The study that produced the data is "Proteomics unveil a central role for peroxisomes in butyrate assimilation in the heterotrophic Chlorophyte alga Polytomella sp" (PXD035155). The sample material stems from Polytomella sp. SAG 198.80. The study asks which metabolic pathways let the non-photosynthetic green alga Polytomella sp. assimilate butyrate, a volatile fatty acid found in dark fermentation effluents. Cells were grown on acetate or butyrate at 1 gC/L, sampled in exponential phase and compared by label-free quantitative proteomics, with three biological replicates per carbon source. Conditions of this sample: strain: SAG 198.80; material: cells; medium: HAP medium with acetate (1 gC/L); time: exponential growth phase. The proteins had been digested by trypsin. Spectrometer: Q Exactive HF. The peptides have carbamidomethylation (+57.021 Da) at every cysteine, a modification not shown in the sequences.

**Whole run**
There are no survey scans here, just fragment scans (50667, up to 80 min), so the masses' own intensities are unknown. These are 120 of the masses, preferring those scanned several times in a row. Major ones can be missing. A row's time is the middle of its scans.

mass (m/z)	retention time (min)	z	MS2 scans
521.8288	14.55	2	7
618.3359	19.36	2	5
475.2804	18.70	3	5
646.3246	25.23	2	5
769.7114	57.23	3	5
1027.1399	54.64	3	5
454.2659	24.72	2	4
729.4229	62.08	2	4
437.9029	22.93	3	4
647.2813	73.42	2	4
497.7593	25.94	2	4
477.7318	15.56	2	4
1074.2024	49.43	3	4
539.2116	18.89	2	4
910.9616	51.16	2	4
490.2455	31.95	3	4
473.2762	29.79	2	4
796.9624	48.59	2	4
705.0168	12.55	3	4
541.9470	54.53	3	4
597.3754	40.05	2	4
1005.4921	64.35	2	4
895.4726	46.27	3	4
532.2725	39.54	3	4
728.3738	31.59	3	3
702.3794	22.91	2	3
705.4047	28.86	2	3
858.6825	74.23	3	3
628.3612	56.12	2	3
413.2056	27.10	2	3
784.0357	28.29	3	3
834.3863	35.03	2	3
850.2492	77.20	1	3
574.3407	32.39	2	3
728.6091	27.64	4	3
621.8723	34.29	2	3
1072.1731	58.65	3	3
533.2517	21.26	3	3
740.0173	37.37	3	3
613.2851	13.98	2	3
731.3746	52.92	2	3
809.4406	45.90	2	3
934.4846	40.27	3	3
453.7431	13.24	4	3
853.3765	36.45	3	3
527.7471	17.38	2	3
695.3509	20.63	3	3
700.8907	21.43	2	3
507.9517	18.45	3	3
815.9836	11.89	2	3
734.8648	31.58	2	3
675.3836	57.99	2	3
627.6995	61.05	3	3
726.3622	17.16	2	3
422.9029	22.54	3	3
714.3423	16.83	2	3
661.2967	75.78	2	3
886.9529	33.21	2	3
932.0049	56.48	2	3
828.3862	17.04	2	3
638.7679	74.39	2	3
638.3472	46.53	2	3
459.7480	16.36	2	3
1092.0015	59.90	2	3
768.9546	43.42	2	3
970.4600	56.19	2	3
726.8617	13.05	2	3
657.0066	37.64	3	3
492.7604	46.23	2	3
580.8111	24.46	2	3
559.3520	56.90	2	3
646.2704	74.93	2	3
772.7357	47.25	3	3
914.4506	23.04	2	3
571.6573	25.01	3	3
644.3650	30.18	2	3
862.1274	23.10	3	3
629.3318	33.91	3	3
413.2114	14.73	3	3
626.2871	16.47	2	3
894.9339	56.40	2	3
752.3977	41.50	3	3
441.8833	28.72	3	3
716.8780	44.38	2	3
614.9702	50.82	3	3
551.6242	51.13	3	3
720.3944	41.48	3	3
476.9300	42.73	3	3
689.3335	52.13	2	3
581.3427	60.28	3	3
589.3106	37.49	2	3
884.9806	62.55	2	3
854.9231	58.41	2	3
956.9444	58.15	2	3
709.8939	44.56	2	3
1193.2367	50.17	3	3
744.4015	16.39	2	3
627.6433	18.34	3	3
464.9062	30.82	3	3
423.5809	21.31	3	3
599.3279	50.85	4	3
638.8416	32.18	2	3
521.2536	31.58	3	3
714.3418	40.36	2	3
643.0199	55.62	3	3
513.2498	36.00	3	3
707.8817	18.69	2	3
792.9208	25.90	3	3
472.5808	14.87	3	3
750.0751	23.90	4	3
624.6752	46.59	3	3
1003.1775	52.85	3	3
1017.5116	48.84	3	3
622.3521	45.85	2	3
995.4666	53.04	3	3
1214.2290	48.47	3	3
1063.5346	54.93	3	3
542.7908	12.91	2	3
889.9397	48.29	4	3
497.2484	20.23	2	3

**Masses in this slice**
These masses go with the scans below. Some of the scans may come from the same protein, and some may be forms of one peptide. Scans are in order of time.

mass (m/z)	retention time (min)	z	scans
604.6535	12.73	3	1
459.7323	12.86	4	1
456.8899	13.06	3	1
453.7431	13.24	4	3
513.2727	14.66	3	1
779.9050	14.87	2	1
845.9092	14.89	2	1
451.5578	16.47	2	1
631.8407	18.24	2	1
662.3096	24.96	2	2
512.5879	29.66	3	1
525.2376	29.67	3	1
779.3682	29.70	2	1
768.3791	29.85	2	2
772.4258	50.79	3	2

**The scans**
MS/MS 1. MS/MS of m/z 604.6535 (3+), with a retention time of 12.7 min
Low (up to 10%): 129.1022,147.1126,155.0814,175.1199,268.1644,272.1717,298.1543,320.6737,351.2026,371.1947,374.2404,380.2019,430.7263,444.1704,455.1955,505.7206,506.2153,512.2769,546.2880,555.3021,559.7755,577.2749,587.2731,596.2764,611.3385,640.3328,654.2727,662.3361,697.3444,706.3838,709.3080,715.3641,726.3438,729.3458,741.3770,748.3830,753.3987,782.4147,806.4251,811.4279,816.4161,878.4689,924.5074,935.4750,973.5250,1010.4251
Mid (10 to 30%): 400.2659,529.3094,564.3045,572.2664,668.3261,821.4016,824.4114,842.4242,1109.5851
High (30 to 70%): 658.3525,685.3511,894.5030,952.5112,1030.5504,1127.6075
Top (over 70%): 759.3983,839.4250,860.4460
Plausible peptides:
1. KGEQELPGLTTEEKPR - very strong, 99%
From: 40S ribosomal protein S6 (PPAR00522_LOCUS1364, A0A7S0UK36, Polytomella parva)
Peak assignments: 155.0814 is internal PG, 175.1199 is y1, 268.1644 is internal LPG, 272.1717 is y2, 320.6737 is y5-H2O++, 371.1947 is y6-H2O++, 380.2019 is y6++, 400.2659 is y3, 430.7263 is y7++, 444.1704 is internal GEQE, 512.2769 is y4-NH3, 529.3094 is y4, 555.3021 is y10-H2O++, 564.3045 is y10++, 572.2664 is b5, 640.3328 is y5-H2O, 658.3525 is y5, 668.3261 is b6-NH3, 685.3511 is b6, 759.3983 is y6, 811.4279 is a8, 839.4250 is b8, 842.4242 is y15++, 860.4460 is y7, 924.5074 is a9, 935.4750 is b9-NH3, 952.5112 is b9, 973.5250 is y8, 1030.5504 is y9, 1109.5851 is y10-H2O, 1127.6075 is y10

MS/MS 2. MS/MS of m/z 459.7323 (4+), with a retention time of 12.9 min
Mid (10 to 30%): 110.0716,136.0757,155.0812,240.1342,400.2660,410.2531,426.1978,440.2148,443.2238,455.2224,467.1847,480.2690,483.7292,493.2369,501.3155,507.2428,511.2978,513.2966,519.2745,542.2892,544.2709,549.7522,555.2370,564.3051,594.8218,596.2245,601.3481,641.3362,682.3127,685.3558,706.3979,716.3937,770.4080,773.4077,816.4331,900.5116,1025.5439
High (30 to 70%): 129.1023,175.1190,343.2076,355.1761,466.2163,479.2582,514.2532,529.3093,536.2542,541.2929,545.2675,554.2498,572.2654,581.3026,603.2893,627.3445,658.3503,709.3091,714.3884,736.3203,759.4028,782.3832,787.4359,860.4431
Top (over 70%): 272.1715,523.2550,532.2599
Against scan 1, this peptide measures about 23.96 Da heavier. Recurring here: that scan's y1, y2, y3, y4, y5, y6, y7 and y10++. Moved by the same mass: that scan's b5 to 596.2245, b6 to 709.3091.
Plausible peptides:
1. KGEQELPGLTTEEKPR with an aluminium ion in place of three protons (+23.958 Da) (unlocalised) - strong, 90%
From: 40S ribosomal protein S6 (PPAR00522_LOCUS1364, A0A7S0UK36, Polytomella parva)
Peak assignments: 175.1190 is y1, 272.1715 is y2, 400.2660 is y3, 426.1978 is b4-NH3, 443.2238 is b4, 511.2978 is y4-H2O, 529.3093 is y4, 564.3051 is y10++, 596.2245 is b5, 658.3503 is y5, 709.3091 is b6, 759.4028 is y6, 860.4431 is y7

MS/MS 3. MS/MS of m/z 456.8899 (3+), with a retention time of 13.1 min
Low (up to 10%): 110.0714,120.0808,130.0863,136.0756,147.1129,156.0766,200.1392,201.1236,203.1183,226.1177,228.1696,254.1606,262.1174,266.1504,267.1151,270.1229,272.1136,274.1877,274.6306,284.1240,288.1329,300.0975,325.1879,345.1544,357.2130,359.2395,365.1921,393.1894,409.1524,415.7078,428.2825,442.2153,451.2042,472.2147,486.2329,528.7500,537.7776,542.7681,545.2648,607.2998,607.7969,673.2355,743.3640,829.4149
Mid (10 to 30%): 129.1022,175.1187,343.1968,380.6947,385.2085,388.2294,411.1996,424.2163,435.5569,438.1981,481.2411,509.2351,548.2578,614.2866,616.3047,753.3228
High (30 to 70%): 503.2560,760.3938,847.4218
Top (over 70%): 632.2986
Plausible peptides:
1. M(ox)FNLSKEDNVR - very strong, 99%
From: 40S ribosomal protein S6 (PPAR00522_LOCUS1364, A0A7S0UK36, Polytomella parva)
Peak assignments: 120.0808 is Imm-F, 175.1187 is y1, 201.1236 is internal LS, 262.1174 is internal FN, 267.1151 is a2, 274.1877 is y2, 345.1544 is b3-CH4SO, 388.2294 is y3, 409.1524 is b3, 424.2163 is y7++, 435.5569 is parent-CH4SO+++, 486.2329 is y4-NH3, 503.2560 is y4, 537.7776 is y9++, 614.2866 is y5-H2O, 632.2986 is y5, 743.3640 is y6-NH3, 760.3938 is y6, 829.4149 is y7-H2O, 847.4218 is y7

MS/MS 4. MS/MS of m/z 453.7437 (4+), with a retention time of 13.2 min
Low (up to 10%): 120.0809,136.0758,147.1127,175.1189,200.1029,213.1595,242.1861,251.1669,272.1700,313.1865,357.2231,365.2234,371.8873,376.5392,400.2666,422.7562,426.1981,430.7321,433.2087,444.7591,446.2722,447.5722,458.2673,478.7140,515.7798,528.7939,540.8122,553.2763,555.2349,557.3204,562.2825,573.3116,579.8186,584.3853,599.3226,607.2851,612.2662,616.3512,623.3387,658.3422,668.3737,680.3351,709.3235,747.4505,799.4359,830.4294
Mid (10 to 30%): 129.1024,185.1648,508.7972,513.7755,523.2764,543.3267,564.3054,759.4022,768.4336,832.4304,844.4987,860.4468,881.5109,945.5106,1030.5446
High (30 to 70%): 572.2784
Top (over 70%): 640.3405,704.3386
Same neutral mass as scan 1, at another charge. Shared peaks include that scan's y2, y3, y5, y6, y7, y7++, y9 and y10++.
Plausible peptides:
1. KGEQELPGLTTEEKPR - very strong, 99%
From: 40S ribosomal protein S6 (PPAR00522_LOCUS1364, A0A7S0UK36, Polytomella parva)
Peak assignments: 175.1189 is y1, 272.1700 is y2, 376.5392 is y10+++, 400.2666 is y3, 426.1981 is b4-NH3, 430.7321 is y7++, 515.7798 is y9++, 555.2349 is b5-NH3, 564.3054 is y10++, 640.3405 is y5-H2O, 658.3422 is y5, 759.4022 is y6, 860.4468 is y7, 1030.5446 is y9

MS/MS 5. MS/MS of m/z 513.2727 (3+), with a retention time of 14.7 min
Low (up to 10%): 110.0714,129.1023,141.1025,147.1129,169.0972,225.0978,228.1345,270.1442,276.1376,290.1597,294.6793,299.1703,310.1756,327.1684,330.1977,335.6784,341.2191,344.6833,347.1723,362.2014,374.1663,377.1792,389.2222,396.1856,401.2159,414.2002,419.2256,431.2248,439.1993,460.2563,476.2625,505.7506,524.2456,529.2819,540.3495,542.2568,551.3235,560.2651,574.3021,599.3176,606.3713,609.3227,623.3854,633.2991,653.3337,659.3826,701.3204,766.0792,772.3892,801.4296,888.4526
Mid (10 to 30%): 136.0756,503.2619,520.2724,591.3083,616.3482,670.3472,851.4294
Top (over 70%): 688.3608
Plausible peptides:
1. M(ox)KLNIAYPATGSQK - very strong, 99%
From: 40S ribosomal protein S6 (PPAR00522_LOCUS1364, A0A7S0UK36, Polytomella parva)
Peak assignments: 129.1023 is y1-H2O, 136.0756 is Imm-Y, 141.1025 is internal PA-CO, 147.1129 is y1, 169.0972 is internal PA, 228.1345 is internal LN, 270.1442 is internal PAT, 276.1376 is b2, 299.1703 is internal NIA, 327.1684 is internal PATG, 335.6784 is b6-NH3++, 341.2191 is internal LNI, 344.6833 is y7++, 362.2014 is y3, 374.1663 is internal TGSQ, 389.2222 is b3, 401.2159 is y4-H2O, 414.2002 is internal PATGS, 419.2256 is y4, 503.2619 is b4, 520.2724 is y5, 542.2568 is internal PATGSQ, 591.3083 is y6, 599.3176 is b5-NH3, 616.3482 is b5, 623.3854 is b6-CH4SO, 688.3608 is y7, 851.4294 is y8

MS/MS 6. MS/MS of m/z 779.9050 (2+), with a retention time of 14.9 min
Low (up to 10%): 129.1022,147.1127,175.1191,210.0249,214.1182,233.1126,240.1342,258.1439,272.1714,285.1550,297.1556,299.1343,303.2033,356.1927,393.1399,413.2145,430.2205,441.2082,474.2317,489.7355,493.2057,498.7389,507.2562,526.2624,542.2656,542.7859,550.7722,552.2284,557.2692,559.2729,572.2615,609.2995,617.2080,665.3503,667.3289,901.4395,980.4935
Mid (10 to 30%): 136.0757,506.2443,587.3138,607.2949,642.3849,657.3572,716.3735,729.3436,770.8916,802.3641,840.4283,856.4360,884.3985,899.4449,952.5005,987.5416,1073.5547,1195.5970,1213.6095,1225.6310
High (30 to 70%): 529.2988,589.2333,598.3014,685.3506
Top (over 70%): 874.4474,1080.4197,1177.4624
Against scan 1, this peptide measures about 253.14 Da lighter. Shared peaks include that scan's b5, b6 and b9. Moved by the same mass: that scan's y6 to 506.2443 (y4 here), y7 to 607.2949 (y5 here), y10 to 874.4474 (y8 here).
Plausible peptides:
1. KGEQELPGLTTEEK - moderate, 80%
2. another sequence or form - very weak, 20%
From: 40S ribosomal protein S6 (PPAR00522_LOCUS1364, A0A7S0UK36, Polytomella parva), if the peptide is right
Peak assignments: 129.1022 is y1-H2O, 147.1127 is y1, 258.1439 is y2-H2O, 297.1556 is b3-H2O, 506.2443 is y4, 572.2615 is b5, 607.2949 is y5, 657.3572 is a6, 667.3289 is b6-H2O, 685.3506 is b6, 770.8916 is parent-H2O++, 856.4360 is y8-H2O, 874.4474 is y8, 952.5005 is b9, 987.5416 is y9

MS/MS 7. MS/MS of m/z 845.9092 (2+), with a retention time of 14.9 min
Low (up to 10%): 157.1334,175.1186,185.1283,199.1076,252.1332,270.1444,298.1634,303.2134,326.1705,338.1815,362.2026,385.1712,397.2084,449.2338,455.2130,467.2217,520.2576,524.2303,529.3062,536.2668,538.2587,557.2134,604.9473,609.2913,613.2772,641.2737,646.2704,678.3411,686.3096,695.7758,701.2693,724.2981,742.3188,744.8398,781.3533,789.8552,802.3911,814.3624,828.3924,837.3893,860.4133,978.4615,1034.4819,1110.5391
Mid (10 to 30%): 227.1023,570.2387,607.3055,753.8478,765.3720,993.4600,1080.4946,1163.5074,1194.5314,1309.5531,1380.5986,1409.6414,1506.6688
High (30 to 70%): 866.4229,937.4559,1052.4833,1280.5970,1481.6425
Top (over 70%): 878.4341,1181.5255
Plausible peptides:
1. LAPEVEDATSAASSSGAK - very strong, 99%
From: THUMP domain-containing protein (PPAR00522_LOCUS15316, A0A7S0YPJ8, Polytomella parva)
Peak assignments: 157.1334 is a2, 185.1283 is b2, 199.1076 is internal PE-CO, 227.1023 is internal PE, 326.1705 is internal PEV, 362.2026 is y4, 397.2084 is internal APEV, 449.2338 is y5, 455.2130 is internal PEVE, 536.2668 is y6, 570.2387 is internal PEVED, 607.3055 is y7, 641.2737 is internal PEVEDA, 678.3411 is y8, 744.8398 is y16-H2O++, 753.8478 is y16++, 765.3720 is y9, 837.3893 is parent-NH3++, 866.4229 is y10, 937.4559 is y11, 1034.4819 is y12-H2O, 1052.4833 is y12, 1163.5074 is y13-H2O, 1181.5255 is y13, 1280.5970 is y14, 1409.6414 is y15

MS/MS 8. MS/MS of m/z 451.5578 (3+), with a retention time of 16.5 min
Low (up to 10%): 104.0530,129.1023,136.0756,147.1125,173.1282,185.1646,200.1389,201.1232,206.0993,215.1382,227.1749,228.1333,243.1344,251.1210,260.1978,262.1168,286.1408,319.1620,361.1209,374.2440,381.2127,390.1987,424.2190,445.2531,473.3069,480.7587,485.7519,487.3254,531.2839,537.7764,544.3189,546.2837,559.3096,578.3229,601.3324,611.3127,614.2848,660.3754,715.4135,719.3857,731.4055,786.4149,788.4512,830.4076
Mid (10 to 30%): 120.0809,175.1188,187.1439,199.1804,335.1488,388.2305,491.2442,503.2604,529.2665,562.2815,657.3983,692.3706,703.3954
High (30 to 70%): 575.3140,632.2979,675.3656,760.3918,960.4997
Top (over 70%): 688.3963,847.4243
Against scan 3, this peptide measures about 16.00 Da lighter. Recurring here: scan 3's y1, y3, y4, y5, y6, y7, y7++ and y9++.
Plausible peptides:
1. MFNLSKEDNVR - very strong, 99%
From: 40S ribosomal protein S6 (PPAR00522_LOCUS1364, A0A7S0UK36, Polytomella parva)
Peak assignments: 104.0530 is Imm-M, 120.0809 is Imm-F, 173.1282 is internal LS-CO, 175.1188 is y1, 200.1389 is internal NL-CO, 201.1232 is internal LS, 228.1333 is internal NL, 251.1210 is a2, 262.1168 is internal FN, 388.2305 is y3, 424.2190 is y7++, 480.7587 is y8++, 503.2604 is y4, 529.2665 is y9-NH3++, 537.7764 is y9++, 611.3127 is y10++, 614.2848 is y5-H2O, 632.2979 is y5, 760.3918 is y6, 830.4076 is y7-NH3, 847.4243 is y7, 960.4997 is y8

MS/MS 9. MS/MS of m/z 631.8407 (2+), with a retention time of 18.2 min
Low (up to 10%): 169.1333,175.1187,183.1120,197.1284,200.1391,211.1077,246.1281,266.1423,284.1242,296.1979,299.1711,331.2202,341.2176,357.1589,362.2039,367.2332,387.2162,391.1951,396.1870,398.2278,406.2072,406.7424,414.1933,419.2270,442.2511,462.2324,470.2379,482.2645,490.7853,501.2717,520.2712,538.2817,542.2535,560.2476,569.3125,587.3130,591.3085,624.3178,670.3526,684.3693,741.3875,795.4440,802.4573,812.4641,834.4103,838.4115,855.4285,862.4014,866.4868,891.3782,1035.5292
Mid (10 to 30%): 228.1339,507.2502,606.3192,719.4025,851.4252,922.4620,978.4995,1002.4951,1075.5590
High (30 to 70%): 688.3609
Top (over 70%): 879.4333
Relative to scan 5, this peptide measures about 275.13 Da lighter. The peaks in common include scan 5's y3, y4, y5, y6, y7 and y8. Moved by the same mass: scan 5's b4 to 228.1339 (b2 here), b5 to 341.2176 (b3 here).
Plausible peptides:
1. LNIAYPATGSQK - very strong, 99%
From: 40S ribosomal protein S6 (PPAR00522_LOCUS1364, A0A7S0UK36, Polytomella parva)
Peak assignments: 200.1391 is a2, 211.1077 is b2-NH3, 228.1339 is b2, 299.1711 is internal NIA, 341.2176 is b3, 362.2039 is y3, 419.2270 is y4, 462.2324 is internal NIAY, 520.2712 is y5, 542.2535 is internal PATGSQ, 591.3085 is y6, 670.3526 is y7-H2O, 688.3609 is y7, 851.4252 is y8, 922.4620 is y9
Likely interfering peptide: DAPVCIVTGSSR/2 at m/z 631.31, with 175.1187 is y1, 284.1242 is b3, 507.2502 is y5, 606.3192 is y6, 719.4025 is y7, 879.4333 is y8, 978.4995 is y9, 1075.5590 is y10

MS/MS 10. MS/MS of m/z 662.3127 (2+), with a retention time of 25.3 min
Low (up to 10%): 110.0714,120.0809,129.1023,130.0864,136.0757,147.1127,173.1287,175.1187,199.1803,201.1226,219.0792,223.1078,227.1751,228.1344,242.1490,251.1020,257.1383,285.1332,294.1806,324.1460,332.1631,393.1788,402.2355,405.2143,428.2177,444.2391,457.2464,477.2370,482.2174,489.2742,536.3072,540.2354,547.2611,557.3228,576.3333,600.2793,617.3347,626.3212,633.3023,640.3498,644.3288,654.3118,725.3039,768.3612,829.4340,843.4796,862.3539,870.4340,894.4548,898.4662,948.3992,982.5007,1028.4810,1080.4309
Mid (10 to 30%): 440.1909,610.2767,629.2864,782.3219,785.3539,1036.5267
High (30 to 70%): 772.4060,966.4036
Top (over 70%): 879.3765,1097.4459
Plausible peptides:
1. LLMSPGDQCFR - very strong, 99%
From: 40S ribosomal protein S6 (PPAR00522_LOCUS1364, A0A7S0UK36, Polytomella parva)
Peak assignments: 120.0809 is Imm-F, 175.1187 is y1, 199.1803 is a2, 219.0792 is internal MS, 227.1751 is b2, 332.1631 is internal LMS, 440.1909 is y7++, 482.2174 is y3, 610.2767 is y4, 725.3039 is y5, 782.3219 is y6, 862.3539 is y7-NH3, 879.3765 is y7, 948.3992 is y8-H2O, 966.4036 is y8, 1080.4309 is y9-NH3, 1097.4459 is y9
Likely interfering peptide: HFSVEGQLEFK/2 at m/z 660.83, with 147.1127 is y1, 285.1332 is b2, 294.1806 is y2, 536.3072 is y4, 600.2793 is b5, 785.3539 is b7, 1036.5267 is y9

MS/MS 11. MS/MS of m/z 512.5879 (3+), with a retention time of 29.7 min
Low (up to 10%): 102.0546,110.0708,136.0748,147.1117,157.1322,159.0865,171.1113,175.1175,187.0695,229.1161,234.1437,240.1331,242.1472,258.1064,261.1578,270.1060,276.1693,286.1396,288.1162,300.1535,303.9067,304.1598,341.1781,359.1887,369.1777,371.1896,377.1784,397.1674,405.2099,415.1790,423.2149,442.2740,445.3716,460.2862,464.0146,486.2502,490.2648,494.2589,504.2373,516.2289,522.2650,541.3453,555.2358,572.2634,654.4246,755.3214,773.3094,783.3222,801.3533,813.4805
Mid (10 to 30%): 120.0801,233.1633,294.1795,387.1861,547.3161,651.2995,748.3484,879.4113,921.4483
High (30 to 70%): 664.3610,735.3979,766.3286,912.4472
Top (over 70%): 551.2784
Plausible peptides:
1. VSAEVEGEALGAEFK - very strong, 98%
From: 40S ribosomal protein S6 (PPAR00522_LOCUS1364, A0A7S0UK36, Polytomella parva)
Peak assignments: 102.0546 is Imm-E, 120.0801 is Imm-F, 147.1117 is y1, 171.1113 is internal LG, 187.0695 is internal EG, 229.1161 is internal EV, 240.1331 is b3-H2O, 242.1472 is internal ALG, 258.1064 is internal GEA, 270.1060 is internal SAE-H2O, 276.1693 is y2-H2O, 286.1396 is internal VEG, 288.1162 is internal SAE, 294.1795 is y2, 300.1535 is internal AEV, 359.1887 is a4, 369.1777 is b4-H2O, 371.1896 is internal GEAL, 387.1861 is b4, 405.2099 is y3-H2O, 415.1790 is internal EVEG, 423.2149 is y3, 486.2502 is b5, 494.2589 is y4, 551.2784 is y5, 664.3610 is y6, 735.3979 is y7, 801.3533 is b8

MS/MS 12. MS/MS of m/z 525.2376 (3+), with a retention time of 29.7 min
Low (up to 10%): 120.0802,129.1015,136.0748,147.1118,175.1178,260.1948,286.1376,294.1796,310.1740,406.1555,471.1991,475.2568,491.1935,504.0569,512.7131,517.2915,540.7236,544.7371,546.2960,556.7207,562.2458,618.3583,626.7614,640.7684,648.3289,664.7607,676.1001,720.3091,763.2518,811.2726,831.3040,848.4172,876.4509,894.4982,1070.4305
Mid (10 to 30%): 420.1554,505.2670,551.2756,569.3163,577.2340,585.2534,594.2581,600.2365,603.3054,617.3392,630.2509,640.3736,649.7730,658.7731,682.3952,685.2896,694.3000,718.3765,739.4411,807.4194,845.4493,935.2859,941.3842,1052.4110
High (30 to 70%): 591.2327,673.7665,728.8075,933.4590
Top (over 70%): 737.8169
Compared with scan 11, this peptide measures about 37.95 Da heavier. Recurring here: that scan's y1, y2 and y5.
Plausible peptides:
1. VSAEVEGEALGAEFK with a calcium ion in place of two protons (+37.947 Da) (unlocalised) - strong, 90%
From: 40S ribosomal protein S6 (PPAR00522_LOCUS1364, A0A7S0UK36, Polytomella parva)
Peak assignments: 120.0802 is Imm-F, 129.1015 is y1-H2O, 147.1118 is y1, 286.1376 is internal VEG, 294.1796 is y2, 471.1991 is y9-H2O++, 551.2756 is y5, 585.2534 is y11-H2O++, 594.2581 is y11++, 649.7730 is y12-H2O++, 685.2896 is y13-H2O++, 694.3000 is y13++, 718.3765 is y7-NH3, 728.8075 is y14-H2O++, 737.8169 is y14++, 1070.4305 is y10-H2O

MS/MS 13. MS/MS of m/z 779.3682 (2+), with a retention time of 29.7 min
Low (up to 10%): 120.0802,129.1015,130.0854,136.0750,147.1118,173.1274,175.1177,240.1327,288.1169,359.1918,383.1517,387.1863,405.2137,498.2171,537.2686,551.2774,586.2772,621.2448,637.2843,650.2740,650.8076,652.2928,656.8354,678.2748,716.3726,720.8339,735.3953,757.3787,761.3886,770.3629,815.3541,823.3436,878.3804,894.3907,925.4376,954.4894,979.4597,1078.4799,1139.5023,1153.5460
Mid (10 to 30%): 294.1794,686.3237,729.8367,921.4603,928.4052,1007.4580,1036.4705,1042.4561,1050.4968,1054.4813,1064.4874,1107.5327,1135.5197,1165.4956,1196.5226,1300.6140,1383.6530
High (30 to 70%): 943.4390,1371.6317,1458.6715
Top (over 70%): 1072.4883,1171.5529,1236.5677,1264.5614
Compared with scan 11, this peptide measures about 21.98 Da heavier. Shared peaks include that scan's b4, y1, y2, y5 and y7. Moved by the same mass: scan 11's b8 to 823.3436.
Plausible peptides:
1. VSAEVEGEALGAEFK + a sodium ion in place of a proton (+21.982 Da) (site open) - strong, 90%
From: 40S ribosomal protein S6 (PPAR00522_LOCUS1364, A0A7S0UK36, Polytomella parva)
Peak assignments: 120.0802 is Imm-F, 129.1015 is y1-H2O, 130.0854 is y1-NH3, 147.1118 is y1, 240.1327 is b3-H2O, 288.1169 is internal SAE, 294.1794 is y2, 359.1918 is a4, 387.1863 is b4, 405.2137 is y3-H2O, 551.2774 is y5, 586.2772 is y11++, 637.2843 is b6, 650.8076 is y12++, 686.3237 is y13++, 720.8339 is y14-H2O++, 729.8367 is y14++, 735.3953 is y7, 770.3629 is parent-H2O++, 823.3436 is b8, 894.3907 is b9, 921.4603 is y9, 1007.4580 is b10, 1054.4813 is y10-H2O, 1064.4874 is b11, 1072.4883 is y10, 1135.5197 is b12, 1153.5460 is y11-H2O, 1171.5529 is y11, 1236.5677 is a13, 1264.5614 is b13, 1300.6140 is y12, 1371.6317 is y13, 1458.6715 is y14

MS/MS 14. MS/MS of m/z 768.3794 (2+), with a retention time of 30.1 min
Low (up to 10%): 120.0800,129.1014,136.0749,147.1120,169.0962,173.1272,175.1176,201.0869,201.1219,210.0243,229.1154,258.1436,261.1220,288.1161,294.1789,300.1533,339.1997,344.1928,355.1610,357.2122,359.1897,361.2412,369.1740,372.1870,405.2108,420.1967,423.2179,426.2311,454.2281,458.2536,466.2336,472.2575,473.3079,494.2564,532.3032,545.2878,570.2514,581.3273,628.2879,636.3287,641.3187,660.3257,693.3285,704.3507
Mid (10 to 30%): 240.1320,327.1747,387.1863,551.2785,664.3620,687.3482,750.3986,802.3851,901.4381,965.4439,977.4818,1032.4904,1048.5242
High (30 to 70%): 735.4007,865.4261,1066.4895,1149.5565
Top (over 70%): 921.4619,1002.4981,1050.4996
Same neutral mass as scan 11, in a different charge state and at about the same time. The peaks in common include that scan's b4, y1, y2, y3, y4, y5, y6 and y7.
Plausible peptides:
1. VSAEVEGEALGAEFK - very strong, 99%
From: 40S ribosomal protein S6 (PPAR00522_LOCUS1364, A0A7S0UK36, Polytomella parva)
Peak assignments: 120.0800 is Imm-F, 129.1014 is y1-H2O, 147.1120 is y1, 169.0962 is b2-H2O, 201.0869 is internal AE, 201.1219 is internal EV-CO, 229.1154 is internal EV, 240.1320 is b3-H2O, 258.1436 is b3, 288.1161 is internal SAE, 294.1789 is y2, 300.1533 is internal AEV, 359.1897 is a4, 369.1740 is b4-H2O, 387.1863 is b4, 405.2108 is y3-H2O, 423.2179 is y3, 494.2564 is y4, 551.2785 is y5, 664.3620 is y6, 735.4007 is y7, 921.4619 is y9, 1032.4904 is y10-H2O, 1050.4996 is y10, 1149.5565 is y11

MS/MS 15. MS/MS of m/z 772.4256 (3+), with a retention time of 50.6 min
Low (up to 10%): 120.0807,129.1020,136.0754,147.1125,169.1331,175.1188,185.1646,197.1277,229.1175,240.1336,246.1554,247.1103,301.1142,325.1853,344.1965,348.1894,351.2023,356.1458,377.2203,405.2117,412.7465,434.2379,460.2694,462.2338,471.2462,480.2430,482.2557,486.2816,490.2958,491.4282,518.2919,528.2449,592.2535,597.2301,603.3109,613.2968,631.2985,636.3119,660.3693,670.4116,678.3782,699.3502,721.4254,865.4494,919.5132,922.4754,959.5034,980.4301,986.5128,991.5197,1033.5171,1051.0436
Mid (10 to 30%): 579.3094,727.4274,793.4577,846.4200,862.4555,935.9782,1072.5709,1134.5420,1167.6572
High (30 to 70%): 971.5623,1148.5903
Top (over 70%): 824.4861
Plausible peptides:
1. GTVFIKFPEEPVFPGPVEVVK - strong, 90%
From: THUMP domain-containing protein (PPAR00522_LOCUS15316, A0A7S0YPJ8, Polytomella parva)
Peak assignments: 120.0807 is Imm-F, 129.1020 is y1-H2O, 147.1125 is y1, 169.1331 is internal PV-CO, 197.1277 is internal PV, 229.1175 is internal VE, 240.1336 is b3-H2O, 344.1965 is internal PVF, 348.1894 is internal TVF, 351.2023 is internal PGPV, 356.1458 is internal PEE, 377.2203 is a4, 405.2117 is b4, 412.7465 is y8++, 480.2430 is internal PGPVE, 486.2816 is y9++, 518.2919 is b5, 579.3094 is internal PGPVEV, 670.4116 is y6, 727.4274 is y7, 793.4577 is b7, 824.4861 is y8, 971.5623 is y9, 1148.5903 is b10, 1167.6572 is y11

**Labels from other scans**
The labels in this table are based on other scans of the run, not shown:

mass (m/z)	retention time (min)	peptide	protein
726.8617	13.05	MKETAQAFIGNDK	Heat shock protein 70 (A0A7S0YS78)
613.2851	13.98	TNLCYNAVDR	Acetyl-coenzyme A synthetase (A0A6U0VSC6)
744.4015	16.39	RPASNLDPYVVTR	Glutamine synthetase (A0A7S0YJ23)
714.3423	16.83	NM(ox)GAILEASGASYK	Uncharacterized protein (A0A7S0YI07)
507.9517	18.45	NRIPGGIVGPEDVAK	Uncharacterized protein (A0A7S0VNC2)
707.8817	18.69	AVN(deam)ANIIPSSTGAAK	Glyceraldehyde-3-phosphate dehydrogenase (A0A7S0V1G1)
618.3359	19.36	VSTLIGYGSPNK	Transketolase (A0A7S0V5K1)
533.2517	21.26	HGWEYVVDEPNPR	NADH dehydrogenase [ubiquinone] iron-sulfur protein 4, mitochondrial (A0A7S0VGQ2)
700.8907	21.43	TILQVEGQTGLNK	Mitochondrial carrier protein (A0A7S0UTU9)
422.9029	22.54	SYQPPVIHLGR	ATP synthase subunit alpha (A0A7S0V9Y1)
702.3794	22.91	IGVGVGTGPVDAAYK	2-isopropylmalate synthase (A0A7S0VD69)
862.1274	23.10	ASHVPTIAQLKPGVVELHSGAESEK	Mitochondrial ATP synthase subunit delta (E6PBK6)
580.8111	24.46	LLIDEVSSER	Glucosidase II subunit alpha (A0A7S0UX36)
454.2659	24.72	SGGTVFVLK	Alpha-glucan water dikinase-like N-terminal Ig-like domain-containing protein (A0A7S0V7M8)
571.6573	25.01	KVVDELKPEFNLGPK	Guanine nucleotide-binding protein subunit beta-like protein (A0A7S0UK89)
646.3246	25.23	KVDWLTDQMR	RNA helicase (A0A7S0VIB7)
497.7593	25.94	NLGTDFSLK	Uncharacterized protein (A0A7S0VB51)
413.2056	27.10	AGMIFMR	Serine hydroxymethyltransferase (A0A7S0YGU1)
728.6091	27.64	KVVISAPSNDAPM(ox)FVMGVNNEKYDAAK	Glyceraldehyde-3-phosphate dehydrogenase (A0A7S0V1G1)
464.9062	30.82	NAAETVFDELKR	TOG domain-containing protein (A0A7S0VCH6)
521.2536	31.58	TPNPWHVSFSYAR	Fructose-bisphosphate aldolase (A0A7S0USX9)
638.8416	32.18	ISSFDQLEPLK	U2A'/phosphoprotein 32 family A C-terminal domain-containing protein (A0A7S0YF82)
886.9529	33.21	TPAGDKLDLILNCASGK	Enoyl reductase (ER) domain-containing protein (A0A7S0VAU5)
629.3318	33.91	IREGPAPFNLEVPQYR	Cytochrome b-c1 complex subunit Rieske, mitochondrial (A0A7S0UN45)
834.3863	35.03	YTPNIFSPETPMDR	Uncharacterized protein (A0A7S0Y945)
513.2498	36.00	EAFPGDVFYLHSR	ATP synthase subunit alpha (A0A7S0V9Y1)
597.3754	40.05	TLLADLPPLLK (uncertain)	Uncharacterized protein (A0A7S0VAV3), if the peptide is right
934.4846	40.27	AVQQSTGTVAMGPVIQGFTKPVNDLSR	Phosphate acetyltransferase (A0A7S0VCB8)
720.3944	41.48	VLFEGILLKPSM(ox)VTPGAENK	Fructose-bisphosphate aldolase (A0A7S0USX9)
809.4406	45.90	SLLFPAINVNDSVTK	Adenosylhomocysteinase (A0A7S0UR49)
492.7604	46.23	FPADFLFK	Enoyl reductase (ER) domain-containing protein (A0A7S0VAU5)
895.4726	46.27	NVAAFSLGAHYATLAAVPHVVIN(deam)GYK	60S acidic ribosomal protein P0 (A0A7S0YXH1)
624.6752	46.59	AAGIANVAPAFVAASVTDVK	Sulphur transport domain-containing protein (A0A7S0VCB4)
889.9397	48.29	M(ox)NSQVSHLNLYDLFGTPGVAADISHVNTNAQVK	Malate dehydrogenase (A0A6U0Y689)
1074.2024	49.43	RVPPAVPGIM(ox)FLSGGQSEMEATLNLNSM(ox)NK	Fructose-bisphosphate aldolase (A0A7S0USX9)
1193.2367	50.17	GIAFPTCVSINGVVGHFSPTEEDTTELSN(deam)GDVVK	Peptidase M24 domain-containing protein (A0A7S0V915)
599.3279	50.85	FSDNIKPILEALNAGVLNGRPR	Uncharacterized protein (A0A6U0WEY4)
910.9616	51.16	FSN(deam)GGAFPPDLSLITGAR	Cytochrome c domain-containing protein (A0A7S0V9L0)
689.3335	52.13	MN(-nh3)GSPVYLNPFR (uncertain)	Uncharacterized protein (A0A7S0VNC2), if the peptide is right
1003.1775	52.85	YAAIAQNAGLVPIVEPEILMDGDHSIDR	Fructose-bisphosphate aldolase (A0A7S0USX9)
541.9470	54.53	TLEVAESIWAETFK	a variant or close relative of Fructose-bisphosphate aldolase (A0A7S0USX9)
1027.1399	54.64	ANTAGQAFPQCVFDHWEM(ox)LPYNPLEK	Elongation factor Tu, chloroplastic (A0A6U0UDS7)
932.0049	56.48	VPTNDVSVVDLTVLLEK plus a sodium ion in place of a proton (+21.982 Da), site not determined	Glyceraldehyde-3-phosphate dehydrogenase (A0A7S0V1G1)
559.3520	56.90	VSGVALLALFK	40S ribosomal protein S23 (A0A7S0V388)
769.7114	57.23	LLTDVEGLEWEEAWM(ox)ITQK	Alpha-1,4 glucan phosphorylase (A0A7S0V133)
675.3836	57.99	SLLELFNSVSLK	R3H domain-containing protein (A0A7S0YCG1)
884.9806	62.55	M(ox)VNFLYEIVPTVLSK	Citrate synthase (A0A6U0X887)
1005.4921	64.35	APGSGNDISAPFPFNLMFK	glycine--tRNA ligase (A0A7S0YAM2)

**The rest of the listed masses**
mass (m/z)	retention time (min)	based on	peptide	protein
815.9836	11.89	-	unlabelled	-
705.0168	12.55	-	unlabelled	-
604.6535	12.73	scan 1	KGEQELPGLTTEEKPR	40S ribosomal protein S6 (A0A7S0UK36)
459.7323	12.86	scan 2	KGEQELPGLTTEEKPR, carrying an aluminium ion in place of three protons (+23.958 Da) at an undetermined site	40S ribosomal protein S6 (A0A7S0UK36)
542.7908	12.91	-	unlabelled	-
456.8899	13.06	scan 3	M(ox)FNLSKEDNVR	40S ribosomal protein S6 (A0A7S0UK36)
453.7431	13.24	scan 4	KGEQELPGLTTEEKPR	40S ribosomal protein S6 (A0A7S0UK36)
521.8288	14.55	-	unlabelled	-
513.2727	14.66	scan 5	M(ox)KLNIAYPATGSQK	40S ribosomal protein S6 (A0A7S0UK36)
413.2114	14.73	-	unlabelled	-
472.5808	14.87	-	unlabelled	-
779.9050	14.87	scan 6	KGEQELPGLTTEEK (uncertain)	40S ribosomal protein S6 (A0A7S0UK36), if the peptide is right
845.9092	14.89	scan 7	LAPEVEDATSAASSSGAK	THUMP domain-containing protein (A0A7S0YPJ8)
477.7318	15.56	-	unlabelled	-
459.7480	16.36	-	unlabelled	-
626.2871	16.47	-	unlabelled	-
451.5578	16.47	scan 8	MFNLSKEDNVR	40S ribosomal protein S6 (A0A7S0UK36)
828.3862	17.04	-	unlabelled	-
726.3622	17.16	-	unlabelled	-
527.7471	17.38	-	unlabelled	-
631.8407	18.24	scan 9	LNIAYPATGSQK	40S ribosomal protein S6 (A0A7S0UK36)
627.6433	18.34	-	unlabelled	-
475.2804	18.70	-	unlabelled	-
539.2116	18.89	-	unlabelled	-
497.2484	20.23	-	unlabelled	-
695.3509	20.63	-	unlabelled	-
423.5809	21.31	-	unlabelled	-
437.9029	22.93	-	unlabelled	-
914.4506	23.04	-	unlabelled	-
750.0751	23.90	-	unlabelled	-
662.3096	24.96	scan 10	LLMSPGDQCFR	40S ribosomal protein S6 (A0A7S0UK36)
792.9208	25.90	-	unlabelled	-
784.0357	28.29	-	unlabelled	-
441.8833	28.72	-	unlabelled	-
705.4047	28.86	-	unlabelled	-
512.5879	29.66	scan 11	VSAEVEGEALGAEFK	40S ribosomal protein S6 (A0A7S0UK36)
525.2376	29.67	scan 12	VSAEVEGEALGAEFK with a calcium ion in place of two protons (+37.947 Da) (unlocalised)	40S ribosomal protein S6 (A0A7S0UK36)
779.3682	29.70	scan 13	VSAEVEGEALGAEFK with a sodium ion in place of a proton (+21.982 Da) (unlocalised)	40S ribosomal protein S6 (A0A7S0UK36)
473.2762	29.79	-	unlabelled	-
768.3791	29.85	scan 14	VSAEVEGEALGAEFK	40S ribosomal protein S6 (A0A7S0UK36)
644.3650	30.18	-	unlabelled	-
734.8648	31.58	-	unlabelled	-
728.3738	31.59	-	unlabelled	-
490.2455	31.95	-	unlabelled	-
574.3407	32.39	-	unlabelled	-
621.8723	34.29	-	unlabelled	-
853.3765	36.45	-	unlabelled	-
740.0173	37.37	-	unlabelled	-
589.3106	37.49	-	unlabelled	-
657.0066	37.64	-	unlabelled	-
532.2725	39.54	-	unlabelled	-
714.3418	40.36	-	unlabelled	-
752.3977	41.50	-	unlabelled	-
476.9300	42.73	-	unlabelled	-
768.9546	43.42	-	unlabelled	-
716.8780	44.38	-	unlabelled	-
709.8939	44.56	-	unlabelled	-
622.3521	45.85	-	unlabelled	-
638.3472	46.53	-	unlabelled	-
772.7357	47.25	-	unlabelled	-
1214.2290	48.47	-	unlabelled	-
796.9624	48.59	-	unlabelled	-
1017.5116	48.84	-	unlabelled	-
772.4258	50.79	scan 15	GTVFIKFPEEPVFPGPVEVVK	THUMP domain-containing protein (A0A7S0YPJ8)
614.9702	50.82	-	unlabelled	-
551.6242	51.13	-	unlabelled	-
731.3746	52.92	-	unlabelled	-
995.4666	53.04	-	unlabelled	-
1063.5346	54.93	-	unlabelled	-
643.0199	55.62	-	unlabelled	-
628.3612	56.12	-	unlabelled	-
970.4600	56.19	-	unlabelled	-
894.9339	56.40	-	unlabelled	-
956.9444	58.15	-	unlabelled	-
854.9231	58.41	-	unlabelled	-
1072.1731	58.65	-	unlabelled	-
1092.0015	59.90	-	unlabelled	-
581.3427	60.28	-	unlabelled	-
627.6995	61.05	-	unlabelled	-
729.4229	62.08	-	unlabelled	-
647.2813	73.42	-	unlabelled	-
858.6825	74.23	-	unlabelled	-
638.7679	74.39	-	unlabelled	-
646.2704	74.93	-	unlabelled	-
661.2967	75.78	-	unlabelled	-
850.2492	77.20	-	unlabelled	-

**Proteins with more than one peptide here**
- Scans 1, 2, 3, 4, 5, 8, 9, 10, 11, 12, 13 and 14: 6 peptides of 40S ribosomal protein S6 (PPAR00522_LOCUS1364, A0A7S0UK36, Polytomella parva). These scans cover residues 1-14, 32-46, 75-85, 118-133 and 146-156 of its 250 residues. Scan 6 may belong here too.
- Scans 7 and 15: 2 peptides of THUMP domain-containing protein (PPAR00522_LOCUS15316, A0A7S0YPJ8, Polytomella parva). These scans cover residues 80-97 and 127-147 of its 238 residues.